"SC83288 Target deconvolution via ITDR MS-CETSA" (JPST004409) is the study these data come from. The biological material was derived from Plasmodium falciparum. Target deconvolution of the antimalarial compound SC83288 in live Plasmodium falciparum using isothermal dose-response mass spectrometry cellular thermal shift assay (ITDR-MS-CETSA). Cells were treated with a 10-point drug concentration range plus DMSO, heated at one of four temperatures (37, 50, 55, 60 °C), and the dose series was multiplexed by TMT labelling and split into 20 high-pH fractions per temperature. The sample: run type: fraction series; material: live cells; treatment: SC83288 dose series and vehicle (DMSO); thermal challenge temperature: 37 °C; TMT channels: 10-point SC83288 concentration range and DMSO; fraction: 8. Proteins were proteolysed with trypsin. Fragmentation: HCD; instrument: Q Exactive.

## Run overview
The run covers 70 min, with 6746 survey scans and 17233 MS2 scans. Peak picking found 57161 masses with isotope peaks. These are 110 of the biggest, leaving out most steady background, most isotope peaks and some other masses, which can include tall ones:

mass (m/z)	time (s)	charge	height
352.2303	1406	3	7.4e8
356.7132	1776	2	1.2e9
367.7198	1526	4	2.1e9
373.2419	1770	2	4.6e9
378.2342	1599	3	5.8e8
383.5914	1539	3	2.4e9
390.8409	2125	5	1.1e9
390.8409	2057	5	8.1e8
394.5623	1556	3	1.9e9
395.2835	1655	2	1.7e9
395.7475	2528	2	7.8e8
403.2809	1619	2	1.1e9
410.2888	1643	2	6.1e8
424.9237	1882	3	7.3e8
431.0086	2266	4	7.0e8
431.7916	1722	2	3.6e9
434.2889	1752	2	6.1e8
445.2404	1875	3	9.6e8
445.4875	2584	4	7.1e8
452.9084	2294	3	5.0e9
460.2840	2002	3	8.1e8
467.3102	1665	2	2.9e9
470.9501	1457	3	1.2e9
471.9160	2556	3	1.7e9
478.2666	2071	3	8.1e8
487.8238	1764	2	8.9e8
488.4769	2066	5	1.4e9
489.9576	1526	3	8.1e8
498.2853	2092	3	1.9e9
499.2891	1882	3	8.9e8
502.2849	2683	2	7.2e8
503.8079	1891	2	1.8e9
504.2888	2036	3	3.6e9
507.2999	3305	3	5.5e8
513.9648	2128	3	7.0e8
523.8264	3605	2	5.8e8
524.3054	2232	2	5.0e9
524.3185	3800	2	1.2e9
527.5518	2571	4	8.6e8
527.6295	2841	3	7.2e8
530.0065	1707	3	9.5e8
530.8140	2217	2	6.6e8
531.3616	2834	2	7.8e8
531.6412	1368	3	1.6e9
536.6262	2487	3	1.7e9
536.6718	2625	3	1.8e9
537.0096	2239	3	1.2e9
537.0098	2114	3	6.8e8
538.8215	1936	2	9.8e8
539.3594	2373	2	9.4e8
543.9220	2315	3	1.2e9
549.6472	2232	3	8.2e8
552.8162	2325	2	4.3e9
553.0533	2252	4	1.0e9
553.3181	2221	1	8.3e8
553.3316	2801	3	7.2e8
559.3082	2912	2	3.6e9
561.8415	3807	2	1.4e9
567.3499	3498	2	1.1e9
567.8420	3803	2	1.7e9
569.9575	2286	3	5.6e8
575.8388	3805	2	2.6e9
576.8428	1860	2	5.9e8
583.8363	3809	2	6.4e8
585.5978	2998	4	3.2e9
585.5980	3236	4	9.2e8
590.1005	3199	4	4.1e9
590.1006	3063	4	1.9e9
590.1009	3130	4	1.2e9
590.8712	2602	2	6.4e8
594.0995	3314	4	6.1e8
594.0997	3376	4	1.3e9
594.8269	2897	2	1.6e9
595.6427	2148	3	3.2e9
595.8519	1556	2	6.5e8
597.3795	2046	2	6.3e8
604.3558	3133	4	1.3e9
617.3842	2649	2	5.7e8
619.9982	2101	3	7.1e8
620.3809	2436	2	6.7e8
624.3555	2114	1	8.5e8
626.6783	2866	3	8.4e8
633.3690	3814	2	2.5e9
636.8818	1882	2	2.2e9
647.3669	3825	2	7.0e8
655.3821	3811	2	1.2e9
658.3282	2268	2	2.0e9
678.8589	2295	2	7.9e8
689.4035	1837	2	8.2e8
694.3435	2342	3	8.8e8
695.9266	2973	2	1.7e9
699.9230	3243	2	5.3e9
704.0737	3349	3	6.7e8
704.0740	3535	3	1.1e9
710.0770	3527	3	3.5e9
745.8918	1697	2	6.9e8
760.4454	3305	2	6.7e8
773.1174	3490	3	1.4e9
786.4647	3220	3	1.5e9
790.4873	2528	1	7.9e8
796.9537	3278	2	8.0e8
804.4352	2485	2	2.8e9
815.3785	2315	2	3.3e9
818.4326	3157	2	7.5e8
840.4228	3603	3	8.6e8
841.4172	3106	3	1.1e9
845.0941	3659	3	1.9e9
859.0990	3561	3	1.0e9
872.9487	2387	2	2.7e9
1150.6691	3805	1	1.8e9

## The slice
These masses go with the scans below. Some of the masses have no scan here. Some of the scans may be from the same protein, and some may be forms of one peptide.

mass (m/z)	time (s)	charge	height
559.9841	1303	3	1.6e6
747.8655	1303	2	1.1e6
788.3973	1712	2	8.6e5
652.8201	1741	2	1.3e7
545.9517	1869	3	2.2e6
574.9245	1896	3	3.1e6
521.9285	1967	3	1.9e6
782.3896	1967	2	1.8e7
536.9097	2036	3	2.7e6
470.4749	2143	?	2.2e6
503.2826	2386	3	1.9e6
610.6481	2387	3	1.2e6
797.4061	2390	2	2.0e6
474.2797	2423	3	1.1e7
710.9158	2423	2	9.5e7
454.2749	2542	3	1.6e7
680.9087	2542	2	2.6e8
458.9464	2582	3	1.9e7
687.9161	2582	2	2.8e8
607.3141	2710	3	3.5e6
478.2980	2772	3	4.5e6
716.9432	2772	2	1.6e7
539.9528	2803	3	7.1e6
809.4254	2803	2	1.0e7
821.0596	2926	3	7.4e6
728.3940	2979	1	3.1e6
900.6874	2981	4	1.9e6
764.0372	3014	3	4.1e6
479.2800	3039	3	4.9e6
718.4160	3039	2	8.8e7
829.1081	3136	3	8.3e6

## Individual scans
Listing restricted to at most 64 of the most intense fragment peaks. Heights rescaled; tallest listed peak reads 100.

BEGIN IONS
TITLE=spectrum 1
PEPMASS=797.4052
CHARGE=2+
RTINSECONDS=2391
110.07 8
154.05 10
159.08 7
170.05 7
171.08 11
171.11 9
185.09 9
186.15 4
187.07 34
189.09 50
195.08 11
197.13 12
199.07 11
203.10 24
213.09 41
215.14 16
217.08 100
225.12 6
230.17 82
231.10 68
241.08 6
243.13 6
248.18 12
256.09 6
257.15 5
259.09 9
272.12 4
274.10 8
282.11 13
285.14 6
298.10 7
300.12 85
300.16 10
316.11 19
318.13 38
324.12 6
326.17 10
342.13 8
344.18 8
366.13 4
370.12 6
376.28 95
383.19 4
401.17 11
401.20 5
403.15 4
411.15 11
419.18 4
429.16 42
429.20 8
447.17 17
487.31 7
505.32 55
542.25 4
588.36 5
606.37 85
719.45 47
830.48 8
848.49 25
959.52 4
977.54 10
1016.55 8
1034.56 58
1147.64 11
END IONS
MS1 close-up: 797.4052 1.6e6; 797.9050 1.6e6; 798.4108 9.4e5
Ranked matches:
* SETEIGEELTEK[+229.1629] - 99%
Protein: PUM-HD domain-containing protein (PF3D7_1035900, Q8IJ49)
Assignments: {"internal-GE-CO": 159.08, "internal-IG": 171.11, "internal-GE": 187.07, "a2": 189.09, "internal-LT-H2O": 197.13, "b2-H2O": 199.07, "internal-ET-CO": 203.10, "internal-ET-H2O": 213.09, "internal-LT": 215.14, "b2": 217.08, "internal-EI-H2O": 225.12, "whole tag": 230.17, "internal-ET": 231.10, "internal-EE-H2O": 241.08, "internal-EI": 243.13, "internal-EE": 259.09, "internal-GEE-H2O": 298.10, "b3-H2O": 300.12, "internal-EIG": 300.16, "internal-GEE": 316.11, "b3": 318.13, "internal-TEI-H2O": 326.17, "internal-TEI": 344.18, "y1": 376.28, "internal-TEIG": 401.20, "a4": 419.18, "b4-H2O": 429.16, "internal-EIGE": 429.20, "b4": 447.17, "y2-H2O": 487.31, "y2": 505.32, "b5-H2O": 542.25, "y3-H2O": 588.36, "y3": 606.37, "y4": 719.45, "y5-H2O": 830.48, "y5": 848.49, "y6-H2O": 959.52, "y6": 977.54, "y7-H2O": 1016.55, "y7": 1034.56, "y8": 1147.64}

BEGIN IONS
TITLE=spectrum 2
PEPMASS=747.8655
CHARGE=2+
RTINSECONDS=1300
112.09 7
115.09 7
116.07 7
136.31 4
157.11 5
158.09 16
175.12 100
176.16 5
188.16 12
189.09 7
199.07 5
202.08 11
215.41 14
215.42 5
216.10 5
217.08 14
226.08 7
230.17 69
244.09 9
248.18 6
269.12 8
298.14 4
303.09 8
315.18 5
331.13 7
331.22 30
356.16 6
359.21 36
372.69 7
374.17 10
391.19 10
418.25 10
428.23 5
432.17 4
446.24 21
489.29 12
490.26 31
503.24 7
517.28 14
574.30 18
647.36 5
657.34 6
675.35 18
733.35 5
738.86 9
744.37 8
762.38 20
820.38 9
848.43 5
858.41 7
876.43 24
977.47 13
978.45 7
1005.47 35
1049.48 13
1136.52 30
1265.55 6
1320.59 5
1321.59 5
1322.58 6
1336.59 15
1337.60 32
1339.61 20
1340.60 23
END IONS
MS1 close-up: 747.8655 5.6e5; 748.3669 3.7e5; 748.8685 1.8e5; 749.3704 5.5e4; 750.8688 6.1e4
Ranked matches:
* [+229.1629]-ESAGTSNEVSER - 99%
Protein: Serine-repeat antigen protein 5 (SERA5, Q9TY95)
Assignments: {"imm R-NH3": 112.09, "y1-H2O": 157.11, "y1-NH3": 158.09, "y1": 175.12, "internal-TS": 189.09, "internal-SE-H2O": 199.07, "internal-SN": 202.08, "internal-SAG": 216.10, "internal-SE": 217.08, "internal-NE-H2O": 226.08, "whole tag": 230.17, "internal-NE": 244.09, "internal-SNE": 331.13, "a1": 331.22, "b1": 359.21, "y3-NH3": 374.17, "y3": 391.19, "a2": 418.25, "b2-H2O": 428.23, "internal-TSNE": 432.17, "b2": 446.24, "a3": 489.29, "y4": 490.26, "b3": 517.28, "b4": 574.30, "a5": 647.36, "b5-H2O": 657.34, "b5": 675.35, "y6": 733.35, "precursor-H2O(2+)": 738.86, "b6-H2O": 744.37, "b6": 762.38, "y7": 820.38, "a7": 848.43, "b7-H2O": 858.41, "b7": 876.43, "a8": 977.47, "y9": 978.45, "b8": 1005.47, "y10": 1049.48, "y11": 1136.52}

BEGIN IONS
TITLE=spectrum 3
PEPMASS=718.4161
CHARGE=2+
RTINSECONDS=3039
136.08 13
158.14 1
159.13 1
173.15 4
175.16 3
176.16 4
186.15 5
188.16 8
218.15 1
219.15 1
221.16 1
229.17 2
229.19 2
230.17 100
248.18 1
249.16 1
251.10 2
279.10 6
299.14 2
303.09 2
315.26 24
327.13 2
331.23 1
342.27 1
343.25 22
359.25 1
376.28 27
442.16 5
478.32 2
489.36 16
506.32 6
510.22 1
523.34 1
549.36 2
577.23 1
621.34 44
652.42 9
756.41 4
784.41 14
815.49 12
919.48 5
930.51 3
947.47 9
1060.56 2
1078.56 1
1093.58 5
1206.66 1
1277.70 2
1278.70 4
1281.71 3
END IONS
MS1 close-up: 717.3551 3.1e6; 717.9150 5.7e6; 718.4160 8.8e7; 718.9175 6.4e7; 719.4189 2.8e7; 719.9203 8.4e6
Ranked matches:
* [+229.1629]-IYDYYLK[+229.1629] - 85%
* [+229.1629]-IYDYYIK[+229.1629] - 5%
* [+229.1629]-LYDYYLK[+229.1629] - 5%
These differ only by I and L, which have the same mass.
Protein: Serine-repeat antigen protein 5 (SERA5, Q9TY95)
Assignments (best match): {"imm Y": 136.08, "whole tag": 230.17, "internal-YD-CO": 251.10, "internal-YD": 279.10, "internal-YY-CO": 299.14, "a1": 315.26, "internal-YY": 327.13, "b1": 343.25, "y1-NH3": 359.25, "y1": 376.28, "internal-YDY": 442.16, "a2": 478.32, "y2": 489.36, "b2": 506.32, "b3": 621.34, "y3": 652.42, "a4": 756.41, "b4": 784.41, "y4": 815.49, "a5": 919.48, "y5": 930.51, "b5": 947.47, "b6": 1060.56, "y6": 1093.58}

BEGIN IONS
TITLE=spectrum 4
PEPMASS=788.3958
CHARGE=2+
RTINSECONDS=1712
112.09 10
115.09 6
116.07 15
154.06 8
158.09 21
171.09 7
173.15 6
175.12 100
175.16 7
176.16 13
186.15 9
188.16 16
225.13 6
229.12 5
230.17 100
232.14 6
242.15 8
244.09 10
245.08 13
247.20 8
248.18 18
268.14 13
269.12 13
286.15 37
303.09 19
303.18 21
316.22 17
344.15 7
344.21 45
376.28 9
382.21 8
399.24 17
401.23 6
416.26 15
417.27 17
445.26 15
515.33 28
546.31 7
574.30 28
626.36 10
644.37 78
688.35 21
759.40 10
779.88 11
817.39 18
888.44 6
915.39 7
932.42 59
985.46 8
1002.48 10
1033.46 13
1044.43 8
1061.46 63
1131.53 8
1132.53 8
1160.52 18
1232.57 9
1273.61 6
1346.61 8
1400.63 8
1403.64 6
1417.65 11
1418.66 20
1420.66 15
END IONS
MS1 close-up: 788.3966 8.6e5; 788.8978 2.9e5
Ranked matches:
* [+229.1629]-NTENEDEVIQR - 99%
Protein: Rab GTPase activator, putative (PF3D7_1467900, Q8IKF8)
Assignments: {"imm R-NH3": 112.09, "y1-NH3": 158.09, "y1": 175.12, "internal-EV": 229.12, "whole tag": 230.17, "internal-IQ": 242.15, "internal-EN": 244.09, "internal-ED": 245.08, "y2-NH3": 286.15, "y2": 303.18, "a1": 316.22, "internal-DEV": 344.15, "b1": 344.21, "y3-NH3": 399.24, "y3": 416.26, "a2": 417.27, "b2": 445.26, "y4": 515.33, "a3": 546.31, "b3": 574.30, "y5-H2O": 626.36, "y5": 644.37, "b4": 688.35, "y6": 759.40, "precursor-NH3(2+)": 779.88, "b5": 817.39, "y7": 888.44, "b6-NH3": 915.39, "b6": 932.42, "y8-NH3": 985.46, "y8": 1002.48, "a7": 1033.46, "b7-NH3": 1044.43, "b7": 1061.46, "y9": 1131.53, "a8": 1132.53, "b8": 1160.52, "y10": 1232.57, "b9": 1273.61}

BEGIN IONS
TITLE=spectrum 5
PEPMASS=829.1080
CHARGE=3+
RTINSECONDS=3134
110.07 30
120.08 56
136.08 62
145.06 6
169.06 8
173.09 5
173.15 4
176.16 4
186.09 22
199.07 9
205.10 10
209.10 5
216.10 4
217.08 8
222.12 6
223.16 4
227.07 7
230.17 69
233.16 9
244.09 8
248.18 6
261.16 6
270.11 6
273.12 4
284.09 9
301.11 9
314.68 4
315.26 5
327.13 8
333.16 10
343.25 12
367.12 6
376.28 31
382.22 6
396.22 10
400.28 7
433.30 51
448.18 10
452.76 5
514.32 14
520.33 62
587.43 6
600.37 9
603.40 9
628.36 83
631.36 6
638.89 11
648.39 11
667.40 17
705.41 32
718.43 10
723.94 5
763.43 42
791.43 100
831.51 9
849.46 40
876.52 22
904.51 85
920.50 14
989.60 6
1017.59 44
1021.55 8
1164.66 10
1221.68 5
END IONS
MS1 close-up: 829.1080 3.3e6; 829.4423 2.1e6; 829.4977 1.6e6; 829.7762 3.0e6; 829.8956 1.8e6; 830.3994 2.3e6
Ranked matches:
* [+229.1629]-LGNNYIIFGQDTAGSGQSGK[+229.1629] - 99%
Protein: Serine-repeat antigen protein 5 (SERA5, Q9TY95)
Assignments: {"imm F": 120.08, "imm Y": 136.08, "internal-GS": 145.06, "internal-TA": 173.09, "internal-GQ": 186.09, "internal-DT-H2O": 199.07, "internal-FG": 205.10, "internal-QS": 216.10, "internal-DT": 217.08, "whole tag": 230.17, "internal-IF-CO": 233.16, "internal-QD": 244.09, "internal-IF": 261.16, "internal-SGQ": 273.12, "internal-GQD": 301.11, "a1": 315.26, "internal-FGQ": 333.16, "b1": 343.25, "y1": 376.28, "b2": 400.28, "y2": 433.30, "internal-FGQD": 448.18, "b3": 514.32, "y3": 520.33, "a4": 600.37, "b4": 628.36, "y4-NH3": 631.36, "y4": 648.39, "y5": 705.41, "a5": 763.43, "b5": 791.43, "y7": 849.46, "a6": 876.52, "b6": 904.51, "y8": 920.50, "a7": 989.60, "b7": 1017.59, "y9": 1021.55, "b8": 1164.66, "b9": 1221.68}

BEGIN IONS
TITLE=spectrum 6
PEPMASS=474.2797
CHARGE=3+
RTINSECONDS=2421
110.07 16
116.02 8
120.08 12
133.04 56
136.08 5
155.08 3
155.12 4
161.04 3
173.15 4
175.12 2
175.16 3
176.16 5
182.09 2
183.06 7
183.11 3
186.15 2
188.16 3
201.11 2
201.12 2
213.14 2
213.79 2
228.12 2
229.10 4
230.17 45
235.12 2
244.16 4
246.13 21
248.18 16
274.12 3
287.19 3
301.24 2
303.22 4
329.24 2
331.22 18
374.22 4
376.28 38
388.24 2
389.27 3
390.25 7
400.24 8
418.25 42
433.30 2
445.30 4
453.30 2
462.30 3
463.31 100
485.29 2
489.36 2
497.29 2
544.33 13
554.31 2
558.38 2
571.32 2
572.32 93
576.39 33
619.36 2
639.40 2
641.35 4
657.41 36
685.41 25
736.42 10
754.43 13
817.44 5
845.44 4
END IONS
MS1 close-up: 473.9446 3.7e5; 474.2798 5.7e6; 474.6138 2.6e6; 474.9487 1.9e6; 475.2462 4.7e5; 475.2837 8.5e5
Ranked matches:
* [+229.1629]-TSPGLC[+57.0215]LSK[+229.1629] - 99%
Protein: Serine-repeat antigen protein 5 (SERA5, Q9TY95)
Assignments: {"imm C(cam)": 133.04, "internal-PG": 155.08, "internal-LS-H2O": 183.11, "internal-LS": 201.12, "whole tag": 230.17, "internal-LC[+57.0215]-CO": 246.13, "internal-LC[+57.0215]": 274.12, "a1": 303.22, "b1": 331.22, "y1": 376.28, "a2": 390.25, "b2-H2O": 400.24, "b2": 418.25, "y2-H2O": 445.30, "y2": 463.31, "b3-H2O": 497.29, "a4": 544.33, "b4-H2O": 554.31, "y3-H2O": 558.38, "b4": 572.32, "y3": 576.39, "a5": 657.41, "b5": 685.41, "y4": 736.42, "a6": 817.44, "b6": 845.44}

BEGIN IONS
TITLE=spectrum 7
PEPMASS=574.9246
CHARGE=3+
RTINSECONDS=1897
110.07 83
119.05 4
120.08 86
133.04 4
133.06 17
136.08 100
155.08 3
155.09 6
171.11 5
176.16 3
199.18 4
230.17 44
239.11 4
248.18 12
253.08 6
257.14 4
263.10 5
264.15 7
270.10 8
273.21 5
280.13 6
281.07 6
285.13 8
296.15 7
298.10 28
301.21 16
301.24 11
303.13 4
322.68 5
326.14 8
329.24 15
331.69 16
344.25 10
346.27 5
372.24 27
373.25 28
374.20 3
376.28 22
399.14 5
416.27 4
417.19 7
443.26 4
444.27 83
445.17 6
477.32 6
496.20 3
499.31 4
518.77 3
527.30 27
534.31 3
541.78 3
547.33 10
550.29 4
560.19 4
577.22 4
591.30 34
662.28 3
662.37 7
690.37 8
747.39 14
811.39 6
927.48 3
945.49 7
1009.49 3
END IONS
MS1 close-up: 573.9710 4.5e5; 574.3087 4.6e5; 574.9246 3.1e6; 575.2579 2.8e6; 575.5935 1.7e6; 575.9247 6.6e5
Ranked matches:
* [+229.1629]-VDM[+15.9949]YGPTHC[+57.0215]HFN - 99%
Protein: Serine-repeat antigen protein 5 (SERA5, Q9TY95)
Assignments: {"imm H": 110.07, "imm F": 120.08, "imm C(cam)": 133.04, "y1": 133.06, "imm Y": 136.08, "internal-GP": 155.08, "whole tag": 230.17, "internal-TH": 239.11, "internal-HF-CO": 257.14, "y2-NH3": 263.10, "internal-HC[+57.0215]-CO": 270.10, "y2": 280.13, "internal-HF": 285.13, "internal-HC[+57.0215]": 298.10, "a1": 301.24, "b1": 329.24, "internal-THC[+57.0215]": 399.14, "a2": 416.27, "y3": 417.19, "b2": 444.27, "internal-C[+57.0215]HF": 445.17, "internal-PTHC[+57.0215]": 496.20, "b3-CH4SO": 527.30, "y4-NH3": 560.19, "y4": 577.22, "b3": 591.30, "b4-CH4SO": 690.37, "b5-CH4SO": 747.39, "b5": 811.39, "b7-CH4SO": 945.49, "b7": 1009.49}

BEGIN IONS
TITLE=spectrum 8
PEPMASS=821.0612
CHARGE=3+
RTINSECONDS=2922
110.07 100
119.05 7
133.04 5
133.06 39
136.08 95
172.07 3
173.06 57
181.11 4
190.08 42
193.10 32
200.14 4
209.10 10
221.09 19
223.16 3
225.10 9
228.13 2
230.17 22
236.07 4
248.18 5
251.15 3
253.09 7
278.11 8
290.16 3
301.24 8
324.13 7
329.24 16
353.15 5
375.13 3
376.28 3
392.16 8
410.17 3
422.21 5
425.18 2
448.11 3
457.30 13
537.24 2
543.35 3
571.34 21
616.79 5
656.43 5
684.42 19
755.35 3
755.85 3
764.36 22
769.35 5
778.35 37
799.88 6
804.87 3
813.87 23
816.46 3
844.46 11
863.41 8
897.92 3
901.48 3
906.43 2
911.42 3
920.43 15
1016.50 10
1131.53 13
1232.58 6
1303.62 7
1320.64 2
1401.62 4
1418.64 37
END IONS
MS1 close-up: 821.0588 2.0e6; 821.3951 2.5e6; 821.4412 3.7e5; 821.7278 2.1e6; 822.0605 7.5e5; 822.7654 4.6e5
Ranked matches:
* [+229.1629]-VQNLC[+57.0215]GDDTADHAVNIVGYGN - 99%
Protein: Serine-repeat antigen protein 5 (SERA5, Q9TY95)
Assignments: {"imm H": 110.07, "imm C(cam)": 133.04, "y1": 133.06, "imm Y": 136.08, "y2-H2O": 172.07, "y2-NH3": 173.06, "internal-HA-CO": 181.11, "y2": 190.08, "internal-GY-CO": 193.10, "internal-NL-CO": 200.14, "internal-HA": 209.10, "internal-GY": 221.09, "internal-DH-CO": 225.10, "internal-NL": 228.13, "whole tag": 230.17, "internal-DH": 253.09, "internal-GYG": 278.11, "a1": 301.24, "internal-ADH": 324.13, "b1": 329.24, "y3": 353.15, "y4-H2O": 392.16, "y4": 410.17, "internal-HAVN": 422.21, "internal-TADH": 425.18, "internal-C[+57.0215]GDD": 448.11, "b2": 457.30, "a3": 543.35, "b3": 571.34, "a4": 656.43, "b4": 684.42, "b12-H2O(2+)": 769.35, "b12(2+)": 778.35, "b13-H2O(2+)": 804.87, "b13(2+)": 813.87, "a5": 816.46, "b5": 844.46, "b14(2+)": 863.41, "b6": 901.48, "b15-H2O(2+)": 911.42, "b15(2+)": 920.43, "b7": 1016.50, "b8": 1131.53, "b9": 1232.58, "b10": 1303.62, "b11-NH3": 1401.62, "b11": 1418.64}

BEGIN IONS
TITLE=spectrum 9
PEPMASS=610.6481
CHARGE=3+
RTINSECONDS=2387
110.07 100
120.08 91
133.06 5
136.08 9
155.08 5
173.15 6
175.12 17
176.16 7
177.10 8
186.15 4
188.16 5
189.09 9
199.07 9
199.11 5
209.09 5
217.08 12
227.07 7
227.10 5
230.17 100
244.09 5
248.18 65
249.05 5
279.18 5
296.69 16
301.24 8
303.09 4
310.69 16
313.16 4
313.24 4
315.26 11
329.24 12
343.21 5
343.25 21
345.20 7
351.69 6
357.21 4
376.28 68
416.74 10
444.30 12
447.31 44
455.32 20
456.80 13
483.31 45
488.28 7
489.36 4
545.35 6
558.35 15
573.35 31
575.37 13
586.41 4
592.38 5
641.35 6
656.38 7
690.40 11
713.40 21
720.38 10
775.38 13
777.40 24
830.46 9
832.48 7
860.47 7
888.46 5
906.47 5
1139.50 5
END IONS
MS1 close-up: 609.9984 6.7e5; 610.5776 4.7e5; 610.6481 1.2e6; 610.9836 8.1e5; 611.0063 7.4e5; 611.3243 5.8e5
Ranked matches:
* [+229.1629]-ITEM[+15.9949]GFSEDQAK[+229.1629] - 99%
Protein: Ubiquitin-conjugating enzyme E2, putative (PF3D7_1356300, Q8IDD9)
Assignments: {"imm F": 120.08, "whole tag": 230.17, "a1": 315.26, "b1": 343.25, "y1": 376.28, "b2": 444.30, "y2": 447.31, "a3": 545.35, "y3-NH3": 558.35, "b3": 573.35, "y3": 575.37, "b4-CH4SO": 656.38, "y4": 690.40, "b5-CH4SO": 713.40, "b4": 720.38, "b5": 777.40, "b6-CH4SO": 860.47, "y6-H2O": 888.46, "y6": 906.47}

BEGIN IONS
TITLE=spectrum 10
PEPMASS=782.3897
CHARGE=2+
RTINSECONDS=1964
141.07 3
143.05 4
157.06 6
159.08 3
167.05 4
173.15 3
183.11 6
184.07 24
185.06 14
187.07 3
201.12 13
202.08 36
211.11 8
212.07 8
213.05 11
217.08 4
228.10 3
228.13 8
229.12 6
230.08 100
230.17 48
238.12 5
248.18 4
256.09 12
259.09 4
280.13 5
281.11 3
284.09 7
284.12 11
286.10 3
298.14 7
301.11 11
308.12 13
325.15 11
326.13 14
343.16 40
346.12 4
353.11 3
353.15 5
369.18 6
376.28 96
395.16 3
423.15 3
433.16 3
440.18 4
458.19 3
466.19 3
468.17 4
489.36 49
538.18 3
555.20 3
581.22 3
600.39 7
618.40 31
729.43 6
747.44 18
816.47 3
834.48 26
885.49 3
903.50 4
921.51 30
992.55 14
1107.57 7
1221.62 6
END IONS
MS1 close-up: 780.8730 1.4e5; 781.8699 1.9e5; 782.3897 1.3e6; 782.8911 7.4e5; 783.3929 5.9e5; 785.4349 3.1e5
Ranked matches:
* NDLNDASSEEIK[+229.1629] - 99%
Protein: PUM-HD domain-containing protein (PF3D7_1035900, Q8IJ49)
Assignments: {"internal-AS-H2O": 141.07, "internal-AS": 159.08, "internal-DA": 187.07, "internal-DL-CO": 201.12, "a2": 202.08, "b2-H2O": 212.07, "b2-NH3": 213.05, "internal-SE": 217.08, "internal-LN": 228.13, "internal-DL": 229.12, "b2": 230.08, "whole tag": 230.17, "internal-EE": 259.09, "internal-NDA": 301.11, "b3-H2O": 325.15, "b3-NH3": 326.13, "b3": 343.16, "internal-SEE": 346.12, "y1": 376.28, "internal-SSEE": 433.16, "b4-NH3": 440.18, "internal-DLND": 458.19, "y2": 489.36, "b5-NH3": 555.20, "y3-H2O": 600.39, "y3": 618.40, "y4-H2O": 729.43, "y4": 747.44, "y5-H2O": 816.47, "y5": 834.48, "y6-H2O": 903.50, "y6": 921.51, "y7": 992.55, "y8": 1107.57, "y9": 1221.62}

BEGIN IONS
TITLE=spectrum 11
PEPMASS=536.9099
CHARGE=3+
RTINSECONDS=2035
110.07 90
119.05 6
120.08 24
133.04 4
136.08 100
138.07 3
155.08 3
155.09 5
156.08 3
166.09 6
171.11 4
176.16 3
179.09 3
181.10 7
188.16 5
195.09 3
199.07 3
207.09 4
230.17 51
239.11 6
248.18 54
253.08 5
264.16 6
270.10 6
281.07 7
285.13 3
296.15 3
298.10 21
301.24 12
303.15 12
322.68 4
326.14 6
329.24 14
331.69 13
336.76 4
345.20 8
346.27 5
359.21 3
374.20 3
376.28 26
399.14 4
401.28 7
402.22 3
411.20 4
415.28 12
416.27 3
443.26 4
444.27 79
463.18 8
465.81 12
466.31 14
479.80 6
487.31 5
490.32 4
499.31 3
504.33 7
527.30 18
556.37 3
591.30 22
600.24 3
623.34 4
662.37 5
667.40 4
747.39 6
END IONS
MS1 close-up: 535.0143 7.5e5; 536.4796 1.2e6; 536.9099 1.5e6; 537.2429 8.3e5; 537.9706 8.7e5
Compared with scan 7, this peptide measures about 114.04 Da lighter. Recurring here: that scan's b1, b2 and b3. Moved by the same mass: that scan's y2 to 166.09 (y1 here), y3 to 303.15 (y2 here), y4 to 463.18 (y3 here).
Ranked matches:
* [+229.1629]-VDM[+15.9949]YGPTHC[+57.0215]HF - 80%
Protein: Serine-repeat antigen protein 5 (SERA5, Q9TY95), if the peptide is right
Assignments: {"imm H": 110.07, "imm F": 120.08, "imm C(cam)": 133.04, "imm Y": 136.08, "internal-GP": 155.08, "y1": 166.09, "whole tag": 230.17, "internal-TH": 239.11, "internal-HC[+57.0215]-CO": 270.10, "y2-H2O": 285.13, "internal-HC[+57.0215]": 298.10, "a1": 301.24, "y2": 303.15, "b1": 329.24, "internal-THC[+57.0215]": 399.14, "a2": 416.27, "b2": 444.27, "y3": 463.18, "b3-CH4SO": 527.30, "b3": 591.30, "y4": 600.24, "b5-CH4SO": 747.39}

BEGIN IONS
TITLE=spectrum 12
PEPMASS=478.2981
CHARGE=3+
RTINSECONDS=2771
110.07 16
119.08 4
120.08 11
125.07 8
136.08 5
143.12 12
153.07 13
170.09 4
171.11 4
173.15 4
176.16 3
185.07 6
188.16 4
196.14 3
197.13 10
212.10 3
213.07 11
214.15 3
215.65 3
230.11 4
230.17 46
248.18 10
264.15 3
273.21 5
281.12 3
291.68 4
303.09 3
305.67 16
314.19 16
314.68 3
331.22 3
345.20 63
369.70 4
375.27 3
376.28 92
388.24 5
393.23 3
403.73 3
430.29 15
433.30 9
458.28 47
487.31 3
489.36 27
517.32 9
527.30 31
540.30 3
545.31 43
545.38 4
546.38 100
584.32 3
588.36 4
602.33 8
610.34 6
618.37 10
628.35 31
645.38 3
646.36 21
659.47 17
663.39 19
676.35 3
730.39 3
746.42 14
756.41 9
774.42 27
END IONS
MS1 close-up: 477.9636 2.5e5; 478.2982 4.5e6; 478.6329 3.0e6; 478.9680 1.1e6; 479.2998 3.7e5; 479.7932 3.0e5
Ranked matches:
* [+229.1629]-DLSTQIGLK[+229.1629] - 99%
Protein: Eukaryotic translation initiation factor 3 subunit D (PF3D7_1007900, Q8IJW4)
Assignments: {"internal-IG-CO": 143.12, "internal-IG": 171.11, "internal-TQ-H2O": 212.10, "internal-TQ": 230.11, "whole tag": 230.17, "b1": 345.20, "y1": 376.28, "a2": 430.29, "b2": 458.28, "y2": 489.36, "a3": 517.32, "b3-H2O": 527.30, "b3": 545.31, "y3": 546.38, "a4": 618.37, "b4-H2O": 628.35, "b4": 646.36, "y4": 659.47, "a5": 746.42, "b5-H2O": 756.41, "b5": 774.42}

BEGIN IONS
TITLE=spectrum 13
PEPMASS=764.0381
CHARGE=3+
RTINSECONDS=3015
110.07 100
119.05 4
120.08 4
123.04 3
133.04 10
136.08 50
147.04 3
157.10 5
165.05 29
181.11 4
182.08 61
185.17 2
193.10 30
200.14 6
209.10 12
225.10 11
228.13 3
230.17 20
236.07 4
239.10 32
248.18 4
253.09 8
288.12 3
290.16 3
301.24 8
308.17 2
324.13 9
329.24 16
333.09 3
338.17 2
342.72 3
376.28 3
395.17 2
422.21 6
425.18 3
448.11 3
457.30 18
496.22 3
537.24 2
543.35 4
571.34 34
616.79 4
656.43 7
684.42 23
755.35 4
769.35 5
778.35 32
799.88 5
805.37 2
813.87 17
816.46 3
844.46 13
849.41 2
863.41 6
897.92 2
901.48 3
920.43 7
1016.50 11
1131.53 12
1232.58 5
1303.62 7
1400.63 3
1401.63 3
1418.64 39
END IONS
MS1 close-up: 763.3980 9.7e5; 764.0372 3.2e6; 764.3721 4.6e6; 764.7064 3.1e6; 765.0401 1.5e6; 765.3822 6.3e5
Relative to scan 8, the neutral mass is about 171.07 Da lighter. The peaks in common include scan 8's b8, b9, b10, b11, b12(2+), b13(2+), b14(2+) and b15(2+). Moved by the same mass: that scan's y3 to 182.08 (y1 here), y4 to 239.10 (y2 here).
Ranked matches:
* [+229.1629]-VQNLC[+57.0215]GDDTADHAVNIVGY - 99%
Protein: Serine-repeat antigen protein 5 (SERA5, Q9TY95)
Assignments: {"imm H": 110.07, "imm C(cam)": 133.04, "imm Y": 136.08, "internal-VG": 157.10, "internal-HA-CO": 181.11, "y1": 182.08, "internal-NL-CO": 200.14, "internal-HA": 209.10, "internal-DH-CO": 225.10, "internal-NL": 228.13, "whole tag": 230.17, "y2": 239.10, "internal-DH": 253.09, "internal-DTA": 288.12, "a1": 301.24, "internal-HAV": 308.17, "internal-ADH": 324.13, "b1": 329.24, "internal-C[+57.0215]GD": 333.09, "y3": 338.17, "internal-ADHA": 395.17, "internal-HAVN": 422.21, "internal-TADH": 425.18, "internal-C[+57.0215]GDD": 448.11, "b2": 457.30, "a3": 543.35, "b3": 571.34, "a4": 656.43, "b4": 684.42, "b12-H2O(2+)": 769.35, "b12(2+)": 778.35, "b13-NH3(2+)": 805.37, "b13(2+)": 813.87, "a5": 816.46, "b5": 844.46, "b14(2+)": 863.41, "b6": 901.48, "b15(2+)": 920.43, "b7": 1016.50, "b8": 1131.53, "b9": 1232.58, "b10": 1303.62, "b11-H2O": 1400.63, "b11-NH3": 1401.63, "b11": 1418.64}

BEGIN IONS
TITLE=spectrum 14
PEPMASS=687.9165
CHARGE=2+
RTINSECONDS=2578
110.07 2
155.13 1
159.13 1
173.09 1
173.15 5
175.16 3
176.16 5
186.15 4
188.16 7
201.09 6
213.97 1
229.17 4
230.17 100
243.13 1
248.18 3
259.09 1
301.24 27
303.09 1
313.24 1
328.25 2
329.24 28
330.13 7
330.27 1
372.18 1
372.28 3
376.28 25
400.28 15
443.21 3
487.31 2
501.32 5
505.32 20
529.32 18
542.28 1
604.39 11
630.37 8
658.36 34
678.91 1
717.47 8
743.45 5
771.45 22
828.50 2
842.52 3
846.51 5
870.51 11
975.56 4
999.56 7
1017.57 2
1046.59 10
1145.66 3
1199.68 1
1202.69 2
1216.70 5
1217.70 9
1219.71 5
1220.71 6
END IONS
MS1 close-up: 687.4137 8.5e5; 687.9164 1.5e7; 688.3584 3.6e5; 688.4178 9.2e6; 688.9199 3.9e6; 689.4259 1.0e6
Ranked matches:
* [+229.1629]-VAEELVEK[+229.1629] - 99%
Protein: PUM-HD domain-containing protein (PF3D7_1035900, Q8IJ49)
Assignments: {"internal-AE-CO": 173.09, "internal-AE": 201.09, "whole tag": 230.17, "internal-EL": 243.13, "internal-EE": 259.09, "a1": 301.24, "b1": 329.24, "internal-AEE": 330.13, "internal-EEL": 372.18, "a2": 372.28, "y1": 376.28, "b2": 400.28, "internal-AEEL": 443.21, "y2-H2O": 487.31, "a3": 501.32, "y2": 505.32, "b3": 529.32, "y3": 604.39, "a4": 630.37, "b4": 658.36, "precursor-H2O(2+)": 678.91, "y4": 717.47, "a5": 743.45, "b5": 771.45, "y5-H2O": 828.50, "a6": 842.52, "y5": 846.51, "b6": 870.51, "y6": 975.56, "b7": 999.56, "y7": 1046.59}

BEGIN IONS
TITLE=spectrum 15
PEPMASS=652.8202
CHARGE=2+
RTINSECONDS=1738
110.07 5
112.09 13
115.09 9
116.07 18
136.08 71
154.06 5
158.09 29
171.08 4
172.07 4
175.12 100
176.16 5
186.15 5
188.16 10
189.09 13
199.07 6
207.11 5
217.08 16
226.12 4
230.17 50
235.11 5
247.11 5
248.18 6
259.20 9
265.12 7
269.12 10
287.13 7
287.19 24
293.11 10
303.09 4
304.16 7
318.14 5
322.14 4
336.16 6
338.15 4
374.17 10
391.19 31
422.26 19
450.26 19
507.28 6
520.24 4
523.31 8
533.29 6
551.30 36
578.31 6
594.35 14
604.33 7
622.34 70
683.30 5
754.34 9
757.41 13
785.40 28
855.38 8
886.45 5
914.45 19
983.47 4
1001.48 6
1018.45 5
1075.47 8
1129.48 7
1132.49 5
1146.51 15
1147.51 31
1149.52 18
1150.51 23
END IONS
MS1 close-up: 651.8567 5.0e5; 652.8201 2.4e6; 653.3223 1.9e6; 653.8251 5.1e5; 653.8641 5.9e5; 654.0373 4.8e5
Ranked matches:
* [+229.1629]-GYTAYESER - 99%
Protein: Serine-repeat antigen protein 5 (SERA5, Q9TY95)
Assignments: {"imm R-NH3": 112.09, "imm Y": 136.08, "y1-NH3": 158.09, "y1": 175.12, "internal-ES-CO": 189.09, "internal-ES-H2O": 199.07, "internal-AY-CO": 207.11, "internal-ES": 217.08, "whole tag": 230.17, "internal-AY": 235.11, "internal-YT-H2O": 247.11, "a1": 259.20, "internal-YT": 265.12, "y2-NH3": 287.13, "b1": 287.19, "internal-YE": 293.11, "y2": 304.16, "internal-YTA-H2O": 318.14, "internal-YTA": 336.16, "y3-NH3": 374.17, "y3": 391.19, "a2": 422.26, "b2": 450.26, "y4": 520.24, "a3": 523.31, "b3-H2O": 533.29, "b3": 551.30, "a4": 594.35, "b4-H2O": 604.33, "b4": 622.34, "y5": 683.30, "y6": 754.34, "a5": 757.41, "b5": 785.40, "y7": 855.38, "a6": 886.45, "b6": 914.45, "b7-H2O": 983.47, "b7": 1001.48, "y8": 1018.45}

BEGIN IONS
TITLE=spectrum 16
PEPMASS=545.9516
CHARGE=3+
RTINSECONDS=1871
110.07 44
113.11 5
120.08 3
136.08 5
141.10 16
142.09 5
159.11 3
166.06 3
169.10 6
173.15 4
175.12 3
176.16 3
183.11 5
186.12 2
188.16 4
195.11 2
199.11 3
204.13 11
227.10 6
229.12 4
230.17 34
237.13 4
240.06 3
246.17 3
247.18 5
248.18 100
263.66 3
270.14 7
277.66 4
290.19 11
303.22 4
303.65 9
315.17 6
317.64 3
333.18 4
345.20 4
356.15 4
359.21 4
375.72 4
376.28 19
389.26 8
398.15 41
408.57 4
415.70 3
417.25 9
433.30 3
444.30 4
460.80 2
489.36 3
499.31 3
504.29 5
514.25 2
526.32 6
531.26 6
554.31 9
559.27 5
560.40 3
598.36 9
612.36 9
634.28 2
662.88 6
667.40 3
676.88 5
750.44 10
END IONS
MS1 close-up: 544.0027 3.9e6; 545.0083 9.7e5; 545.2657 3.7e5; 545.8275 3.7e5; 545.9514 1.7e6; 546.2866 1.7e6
Ranked matches: no confident match

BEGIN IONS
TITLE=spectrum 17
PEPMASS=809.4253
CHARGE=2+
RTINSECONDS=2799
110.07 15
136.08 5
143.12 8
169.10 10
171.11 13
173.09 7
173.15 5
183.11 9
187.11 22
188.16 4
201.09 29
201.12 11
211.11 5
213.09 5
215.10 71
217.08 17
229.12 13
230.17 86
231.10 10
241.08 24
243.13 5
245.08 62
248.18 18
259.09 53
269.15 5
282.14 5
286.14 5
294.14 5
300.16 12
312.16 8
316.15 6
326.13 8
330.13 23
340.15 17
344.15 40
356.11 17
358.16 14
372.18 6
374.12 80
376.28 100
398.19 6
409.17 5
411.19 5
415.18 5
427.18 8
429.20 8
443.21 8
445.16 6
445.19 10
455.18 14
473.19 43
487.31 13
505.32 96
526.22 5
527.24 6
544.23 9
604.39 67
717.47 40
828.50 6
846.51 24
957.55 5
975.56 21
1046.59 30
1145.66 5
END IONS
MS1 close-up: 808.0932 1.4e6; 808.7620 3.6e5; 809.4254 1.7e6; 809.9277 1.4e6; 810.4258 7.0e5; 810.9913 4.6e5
Compared with scan 14, this peptide measures about 243.02 Da heavier. Recurring here: scan 14's y1, y2, y3, y4, y5, y6 and y7.
Ranked matches:
* VDEEVAEELVEK[+229.1629] - 99%
Protein: PUM-HD domain-containing protein (PF3D7_1035900, Q8IJ49)
Assignments: {"internal-VA-CO": 143.12, "internal-VA": 171.11, "internal-AE-CO": 173.09, "a2": 187.11, "internal-AE": 201.09, "internal-EV-CO": 201.12, "internal-EV-H2O": 211.11, "b2": 215.10, "internal-DE-CO": 217.08, "internal-EV": 229.12, "whole tag": 230.17, "internal-EE-CO": 231.10, "internal-EE-H2O": 241.08, "internal-EL": 243.13, "internal-DE": 245.08, "internal-EE": 259.09, "internal-EVA-H2O": 282.14, "internal-EVA": 300.16, "a3": 316.15, "b3-H2O": 326.13, "internal-AEE": 330.13, "internal-EEV-H2O": 340.15, "b3": 344.15, "internal-DEE-H2O": 356.11, "internal-EEV": 358.16, "internal-EEL": 372.18, "internal-DEE": 374.12, "y1": 376.28, "internal-EEVA": 429.20, "internal-AEEL": 443.21, "a4": 445.19, "b4-H2O": 455.18, "b4": 473.19, "y2-H2O": 487.31, "y2": 505.32, "y3": 604.39, "y4": 717.47, "y5-H2O": 828.50, "y5": 846.51, "y6-H2O": 957.55, "y6": 975.56, "y7": 1046.59, "y8": 1145.66}

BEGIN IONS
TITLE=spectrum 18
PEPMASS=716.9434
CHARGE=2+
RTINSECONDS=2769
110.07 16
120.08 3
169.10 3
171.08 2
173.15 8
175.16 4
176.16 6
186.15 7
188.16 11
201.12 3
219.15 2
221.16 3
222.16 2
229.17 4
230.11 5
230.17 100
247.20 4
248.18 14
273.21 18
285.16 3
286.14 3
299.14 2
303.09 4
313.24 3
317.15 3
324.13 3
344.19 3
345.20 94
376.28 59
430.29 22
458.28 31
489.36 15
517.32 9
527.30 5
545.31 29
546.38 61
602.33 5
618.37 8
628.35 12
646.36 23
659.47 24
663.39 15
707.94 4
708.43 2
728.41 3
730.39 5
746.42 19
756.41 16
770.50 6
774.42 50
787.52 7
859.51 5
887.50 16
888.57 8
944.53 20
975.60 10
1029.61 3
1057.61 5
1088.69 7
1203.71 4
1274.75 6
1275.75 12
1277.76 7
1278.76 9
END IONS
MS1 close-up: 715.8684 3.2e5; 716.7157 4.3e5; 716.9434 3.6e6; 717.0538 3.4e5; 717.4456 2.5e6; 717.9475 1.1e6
The same neutral mass as scan 12, at another charge and at about the same time. Shared peaks include scan 12's b2, b3, b4, b5, y1, y2, y3 and y4.
Ranked matches:
* [+229.1629]-DLSTQIGLK[+229.1629] - 99%
Protein: Eukaryotic translation initiation factor 3 subunit D (PF3D7_1007900, Q8IJW4)
Assignments: {"internal-LS": 201.12, "internal-TQ": 230.11, "whole tag": 230.17, "internal-STQ-H2O": 299.14, "internal-STQ": 317.15, "b1": 345.20, "y1": 376.28, "a2": 430.29, "b2": 458.28, "y2": 489.36, "a3": 517.32, "b3-H2O": 527.30, "b3": 545.31, "y3": 546.38, "a4": 618.37, "b4-H2O": 628.35, "b4": 646.36, "y4": 659.47, "precursor-H2O(2+)": 707.94, "precursor-NH3(2+)": 708.43, "a5": 746.42, "b5-H2O": 756.41, "y5-NH3": 770.50, "b5": 774.42, "y5": 787.52, "a6": 859.51, "b6": 887.50, "y6": 888.57, "b7": 944.53, "y7": 975.60, "a8": 1029.61, "b8": 1057.61, "y8": 1088.69}

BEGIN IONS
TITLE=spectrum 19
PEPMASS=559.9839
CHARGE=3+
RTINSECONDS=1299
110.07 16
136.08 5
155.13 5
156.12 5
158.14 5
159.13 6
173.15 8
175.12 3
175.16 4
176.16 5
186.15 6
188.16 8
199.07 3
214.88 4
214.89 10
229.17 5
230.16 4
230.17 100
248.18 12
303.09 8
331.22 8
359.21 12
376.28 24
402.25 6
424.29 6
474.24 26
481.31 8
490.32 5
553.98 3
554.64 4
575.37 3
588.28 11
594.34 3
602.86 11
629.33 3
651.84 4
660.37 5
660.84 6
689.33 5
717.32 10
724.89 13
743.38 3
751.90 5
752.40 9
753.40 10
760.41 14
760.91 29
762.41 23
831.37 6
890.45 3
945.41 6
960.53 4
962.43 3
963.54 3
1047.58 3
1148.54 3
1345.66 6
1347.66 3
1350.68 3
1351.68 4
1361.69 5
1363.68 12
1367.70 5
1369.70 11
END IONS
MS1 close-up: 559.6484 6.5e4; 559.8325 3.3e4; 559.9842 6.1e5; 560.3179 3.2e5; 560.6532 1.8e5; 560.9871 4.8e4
Ranked matches:
* [+229.1629]-EDNENNK[+229.1629]K[+229.1629] - 95%
Protein: Serine-repeat antigen protein 5 (SERA5, Q9TY95)
Assignments: {"whole tag": 230.17, "a1": 331.22, "b1": 359.21, "y1": 376.28, "y3(2+)": 424.29, "b2": 474.24, "y4(2+)": 481.31, "precursor-H2O(3+)": 553.98, "b3": 588.28, "y6-NH3(2+)": 594.34, "y6(2+)": 602.86, "b7(2+)": 651.84, "y7(2+)": 660.37, "a4": 689.33, "b4": 717.32, "b5": 831.37, "b6": 945.41}

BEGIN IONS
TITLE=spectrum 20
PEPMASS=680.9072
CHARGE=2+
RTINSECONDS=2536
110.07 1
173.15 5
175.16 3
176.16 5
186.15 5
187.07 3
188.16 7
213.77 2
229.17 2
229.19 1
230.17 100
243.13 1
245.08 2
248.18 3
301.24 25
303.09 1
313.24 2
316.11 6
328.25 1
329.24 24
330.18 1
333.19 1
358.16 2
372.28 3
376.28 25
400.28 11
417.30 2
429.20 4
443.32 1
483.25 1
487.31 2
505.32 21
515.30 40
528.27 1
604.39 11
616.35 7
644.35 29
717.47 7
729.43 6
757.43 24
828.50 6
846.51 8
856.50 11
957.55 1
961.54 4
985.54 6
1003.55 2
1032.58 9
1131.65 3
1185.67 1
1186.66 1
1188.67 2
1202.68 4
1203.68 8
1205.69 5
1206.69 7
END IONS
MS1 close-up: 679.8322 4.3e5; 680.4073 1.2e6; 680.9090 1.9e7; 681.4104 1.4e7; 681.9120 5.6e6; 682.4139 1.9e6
Ranked matches:
* [+229.1629]-VADELVEK[+229.1629] - 99%
Protein: PUM-HD domain-containing protein (PF3D7_1035900, Q8IJ49)
Assignments: {"internal-AD": 187.07, "whole tag": 230.17, "internal-EL": 243.13, "internal-DE": 245.08, "a1": 301.24, "internal-ADE": 316.11, "b1": 329.24, "internal-DEL": 358.16, "a2": 372.28, "y1": 376.28, "b2": 400.28, "internal-ADEL": 429.20, "a3": 487.31, "y2": 505.32, "b3": 515.30, "y3": 604.39, "a4": 616.35, "b4": 644.35, "y4": 717.47, "a5": 729.43, "b5": 757.43, "y5-H2O": 828.50, "y5": 846.51, "b6": 856.50, "a7": 957.55, "y6": 961.54, "b7": 985.54, "y7": 1032.58}

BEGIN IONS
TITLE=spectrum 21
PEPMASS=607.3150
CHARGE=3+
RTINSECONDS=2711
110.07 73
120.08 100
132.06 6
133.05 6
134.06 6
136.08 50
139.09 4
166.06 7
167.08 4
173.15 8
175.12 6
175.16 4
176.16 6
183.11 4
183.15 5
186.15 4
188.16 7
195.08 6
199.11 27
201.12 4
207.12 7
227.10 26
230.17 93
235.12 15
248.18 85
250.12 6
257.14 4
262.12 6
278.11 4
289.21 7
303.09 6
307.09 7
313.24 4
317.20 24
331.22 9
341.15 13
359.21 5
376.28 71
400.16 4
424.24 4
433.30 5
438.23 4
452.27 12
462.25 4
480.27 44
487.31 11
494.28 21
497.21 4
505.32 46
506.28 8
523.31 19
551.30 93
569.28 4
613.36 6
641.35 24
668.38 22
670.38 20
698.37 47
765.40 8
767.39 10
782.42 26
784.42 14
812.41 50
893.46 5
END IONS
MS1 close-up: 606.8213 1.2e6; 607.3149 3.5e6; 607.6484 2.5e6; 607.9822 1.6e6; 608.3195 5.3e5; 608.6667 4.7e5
Ranked matches:
* [+229.1629]-SYAFNPENYEK[+229.1629] - 99%
Protein: Serine-repeat antigen protein 5 (SERA5, Q9TY95)
Assignments: {"imm F": 120.08, "imm Y": 136.08, "internal-PE-CO": 199.11, "internal-PE": 227.10, "whole tag": 230.17, "internal-NY-CO": 250.12, "internal-FN": 262.12, "internal-NY": 278.11, "a1": 289.21, "b1": 317.20, "internal-NPE": 341.15, "y1": 376.28, "a2": 452.27, "b2-H2O": 462.25, "b2": 480.27, "y2-H2O": 487.31, "y2": 505.32, "a3": 523.31, "b3": 551.30, "y3": 668.38, "a4": 670.38, "b4": 698.37, "y4-NH3": 765.40, "y4": 782.42, "a5": 784.42, "b5": 812.41, "y5-H2O": 893.46}

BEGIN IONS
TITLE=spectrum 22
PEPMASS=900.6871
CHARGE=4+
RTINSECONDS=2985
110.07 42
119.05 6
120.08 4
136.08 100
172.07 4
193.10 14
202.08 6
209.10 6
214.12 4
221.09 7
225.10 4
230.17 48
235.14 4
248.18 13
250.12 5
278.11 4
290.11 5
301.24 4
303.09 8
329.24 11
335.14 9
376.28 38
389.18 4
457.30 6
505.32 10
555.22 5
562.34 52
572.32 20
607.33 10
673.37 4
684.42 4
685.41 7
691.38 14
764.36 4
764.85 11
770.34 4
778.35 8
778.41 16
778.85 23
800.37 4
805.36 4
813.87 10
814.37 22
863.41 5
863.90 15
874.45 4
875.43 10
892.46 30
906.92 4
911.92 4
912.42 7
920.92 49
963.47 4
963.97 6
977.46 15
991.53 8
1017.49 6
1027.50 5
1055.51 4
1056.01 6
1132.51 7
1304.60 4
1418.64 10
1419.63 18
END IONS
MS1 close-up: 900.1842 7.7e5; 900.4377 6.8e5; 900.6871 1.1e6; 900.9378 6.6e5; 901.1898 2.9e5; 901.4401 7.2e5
Ranked matches:
* [+229.1629]-VQN[+0.9840]LC[+57.0215]GDDTADHAVNIVGYGNYVNSEGEK[+229.1629] via the M+2 peak - 90%
Protein: Serine-repeat antigen protein 5 (SERA5, Q9TY95)
Assignments: {"imm H": 110.07, "imm Y": 136.08, "internal-GN": 172.07, "internal-GY-CO": 193.10, "internal-NS": 202.08, "internal-HA": 209.10, "internal-VN": 214.12, "internal-GY": 221.09, "whole tag": 230.17, "internal-NY-CO": 250.12, "internal-NY": 278.11, "a1": 301.24, "b1": 329.24, "internal-YGN": 335.14, "y1": 376.28, "b2": 457.30, "y2": 505.32, "y3": 562.34, "b3": 572.32, "y4-H2O": 673.37, "b4": 685.41, "y4": 691.38, "y12-H2O(2+)": 764.36, "y5": 778.41, "b12(2+)": 778.85, "b13-H2O(2+)": 805.36, "b13(2+)": 814.37, "b14(2+)": 863.90, "y6-H2O": 874.45, "y6-NH3": 875.43, "y6": 892.46, "b15-H2O(2+)": 911.92, "b15-NH3(2+)": 912.42, "b15(2+)": 920.92, "b16(2+)": 977.46, "y7": 991.53, "b7": 1017.49, "b18(2+)": 1055.51, "b18(2+) isotope": 1056.01, "b8": 1132.51, "b10": 1304.60, "b11": 1419.63}

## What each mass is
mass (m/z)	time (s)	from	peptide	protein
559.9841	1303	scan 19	[+229.1629]-EDNENNK[+229.1629]K[+229.1629]	SERA5
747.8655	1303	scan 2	[+229.1629]-ESAGTSNEVSER	SERA5
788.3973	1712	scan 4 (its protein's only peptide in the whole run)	[+229.1629]-NTENEDEVIQR	Rab GTPase activator, putative (Q8IKF8) (rests on one peptide)
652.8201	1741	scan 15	[+229.1629]-GYTAYESER	SERA5
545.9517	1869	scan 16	unknown	-
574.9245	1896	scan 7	[+229.1629]-VDM[+15.9949]YGPTHC[+57.0215]HFN	SERA5
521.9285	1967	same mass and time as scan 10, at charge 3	NDLNDASSEEIK[+229.1629]	PUM-HD domain-containing protein (Q8IJ49)
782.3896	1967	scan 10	NDLNDASSEEIK[+229.1629]	PUM-HD domain-containing protein (Q8IJ49)
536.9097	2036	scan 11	[+229.1629]-VDM[+15.9949]YGPTHC[+57.0215]HF (uncertain)	SERA5, if the peptide is right
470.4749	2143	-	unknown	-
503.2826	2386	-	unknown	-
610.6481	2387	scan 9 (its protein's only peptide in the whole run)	[+229.1629]-ITEM[+15.9949]GFSEDQAK[+229.1629]	Ubiquitin-conjugating enzyme E2, putative (Q8IDD9) (rests on one peptide)
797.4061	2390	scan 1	SETEIGEELTEK[+229.1629]	PUM-HD domain-containing protein (Q8IJ49)
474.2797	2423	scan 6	[+229.1629]-TSPGLC[+57.0215]LSK[+229.1629]	SERA5
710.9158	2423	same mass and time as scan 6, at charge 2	[+229.1629]-TSPGLC[+57.0215]LSK[+229.1629]	SERA5
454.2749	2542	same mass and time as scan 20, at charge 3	[+229.1629]-VADELVEK[+229.1629]	PUM-HD domain-containing protein (Q8IJ49)
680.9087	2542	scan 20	[+229.1629]-VADELVEK[+229.1629]	PUM-HD domain-containing protein (Q8IJ49)
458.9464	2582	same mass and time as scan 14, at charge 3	[+229.1629]-VAEELVEK[+229.1629]	PUM-HD domain-containing protein (Q8IJ49)
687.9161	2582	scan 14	[+229.1629]-VAEELVEK[+229.1629]	PUM-HD domain-containing protein (Q8IJ49)
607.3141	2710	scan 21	[+229.1629]-SYAFNPENYEK[+229.1629]	SERA5
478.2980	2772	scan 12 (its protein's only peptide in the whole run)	[+229.1629]-DLSTQIGLK[+229.1629]	Eukaryotic translation initiation factor 3 subunit D (Q8IJW4) (rests on one peptide)
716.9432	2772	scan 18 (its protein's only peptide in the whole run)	[+229.1629]-DLSTQIGLK[+229.1629]	Eukaryotic translation initiation factor 3 subunit D (Q8IJW4) (rests on one peptide)
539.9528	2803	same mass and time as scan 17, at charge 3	VDEEVAEELVEK[+229.1629]	PUM-HD domain-containing protein (Q8IJ49)
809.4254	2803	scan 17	VDEEVAEELVEK[+229.1629]	PUM-HD domain-containing protein (Q8IJ49)
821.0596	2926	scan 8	[+229.1629]-VQNLC[+57.0215]GDDTADHAVNIVGYGN	SERA5
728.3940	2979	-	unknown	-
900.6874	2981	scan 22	[+229.1629]-VQN[+0.9840]LC[+57.0215]GDDTADHAVNIVGYGNYVNSEGEK[+229.1629] via the M+2 peak	SERA5
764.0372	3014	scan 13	[+229.1629]-VQNLC[+57.0215]GDDTADHAVNIVGY	SERA5
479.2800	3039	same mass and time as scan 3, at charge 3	[+229.1629]-IYDYYLK[+229.1629]	SERA5
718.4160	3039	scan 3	[+229.1629]-IYDYYLK[+229.1629]	SERA5
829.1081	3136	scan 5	[+229.1629]-LGNNYIIFGQDTAGSGQSGK[+229.1629]	SERA5

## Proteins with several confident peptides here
- Scans 1, 10, 14, 17 and 20: 5 peptides of PUM-HD domain-containing protein (PF3D7_1035900, Q8IJ49). These scans cover residues 138-149, 158-177, 258-265 and 508-519 of its 566 residues.
- Scans 2, 3, 5, 6, 7, 8, 13, 15, 19, 21 and 22: 11 peptides of Serine-repeat antigen protein 5 (SERA5, Q9TY95). These scans cover residues 702-710, 751-779, 801-812, 837-843, 869-896, 903-914, 951-961 and 977-985 of its 997 residues. Scan 11 may belong here too.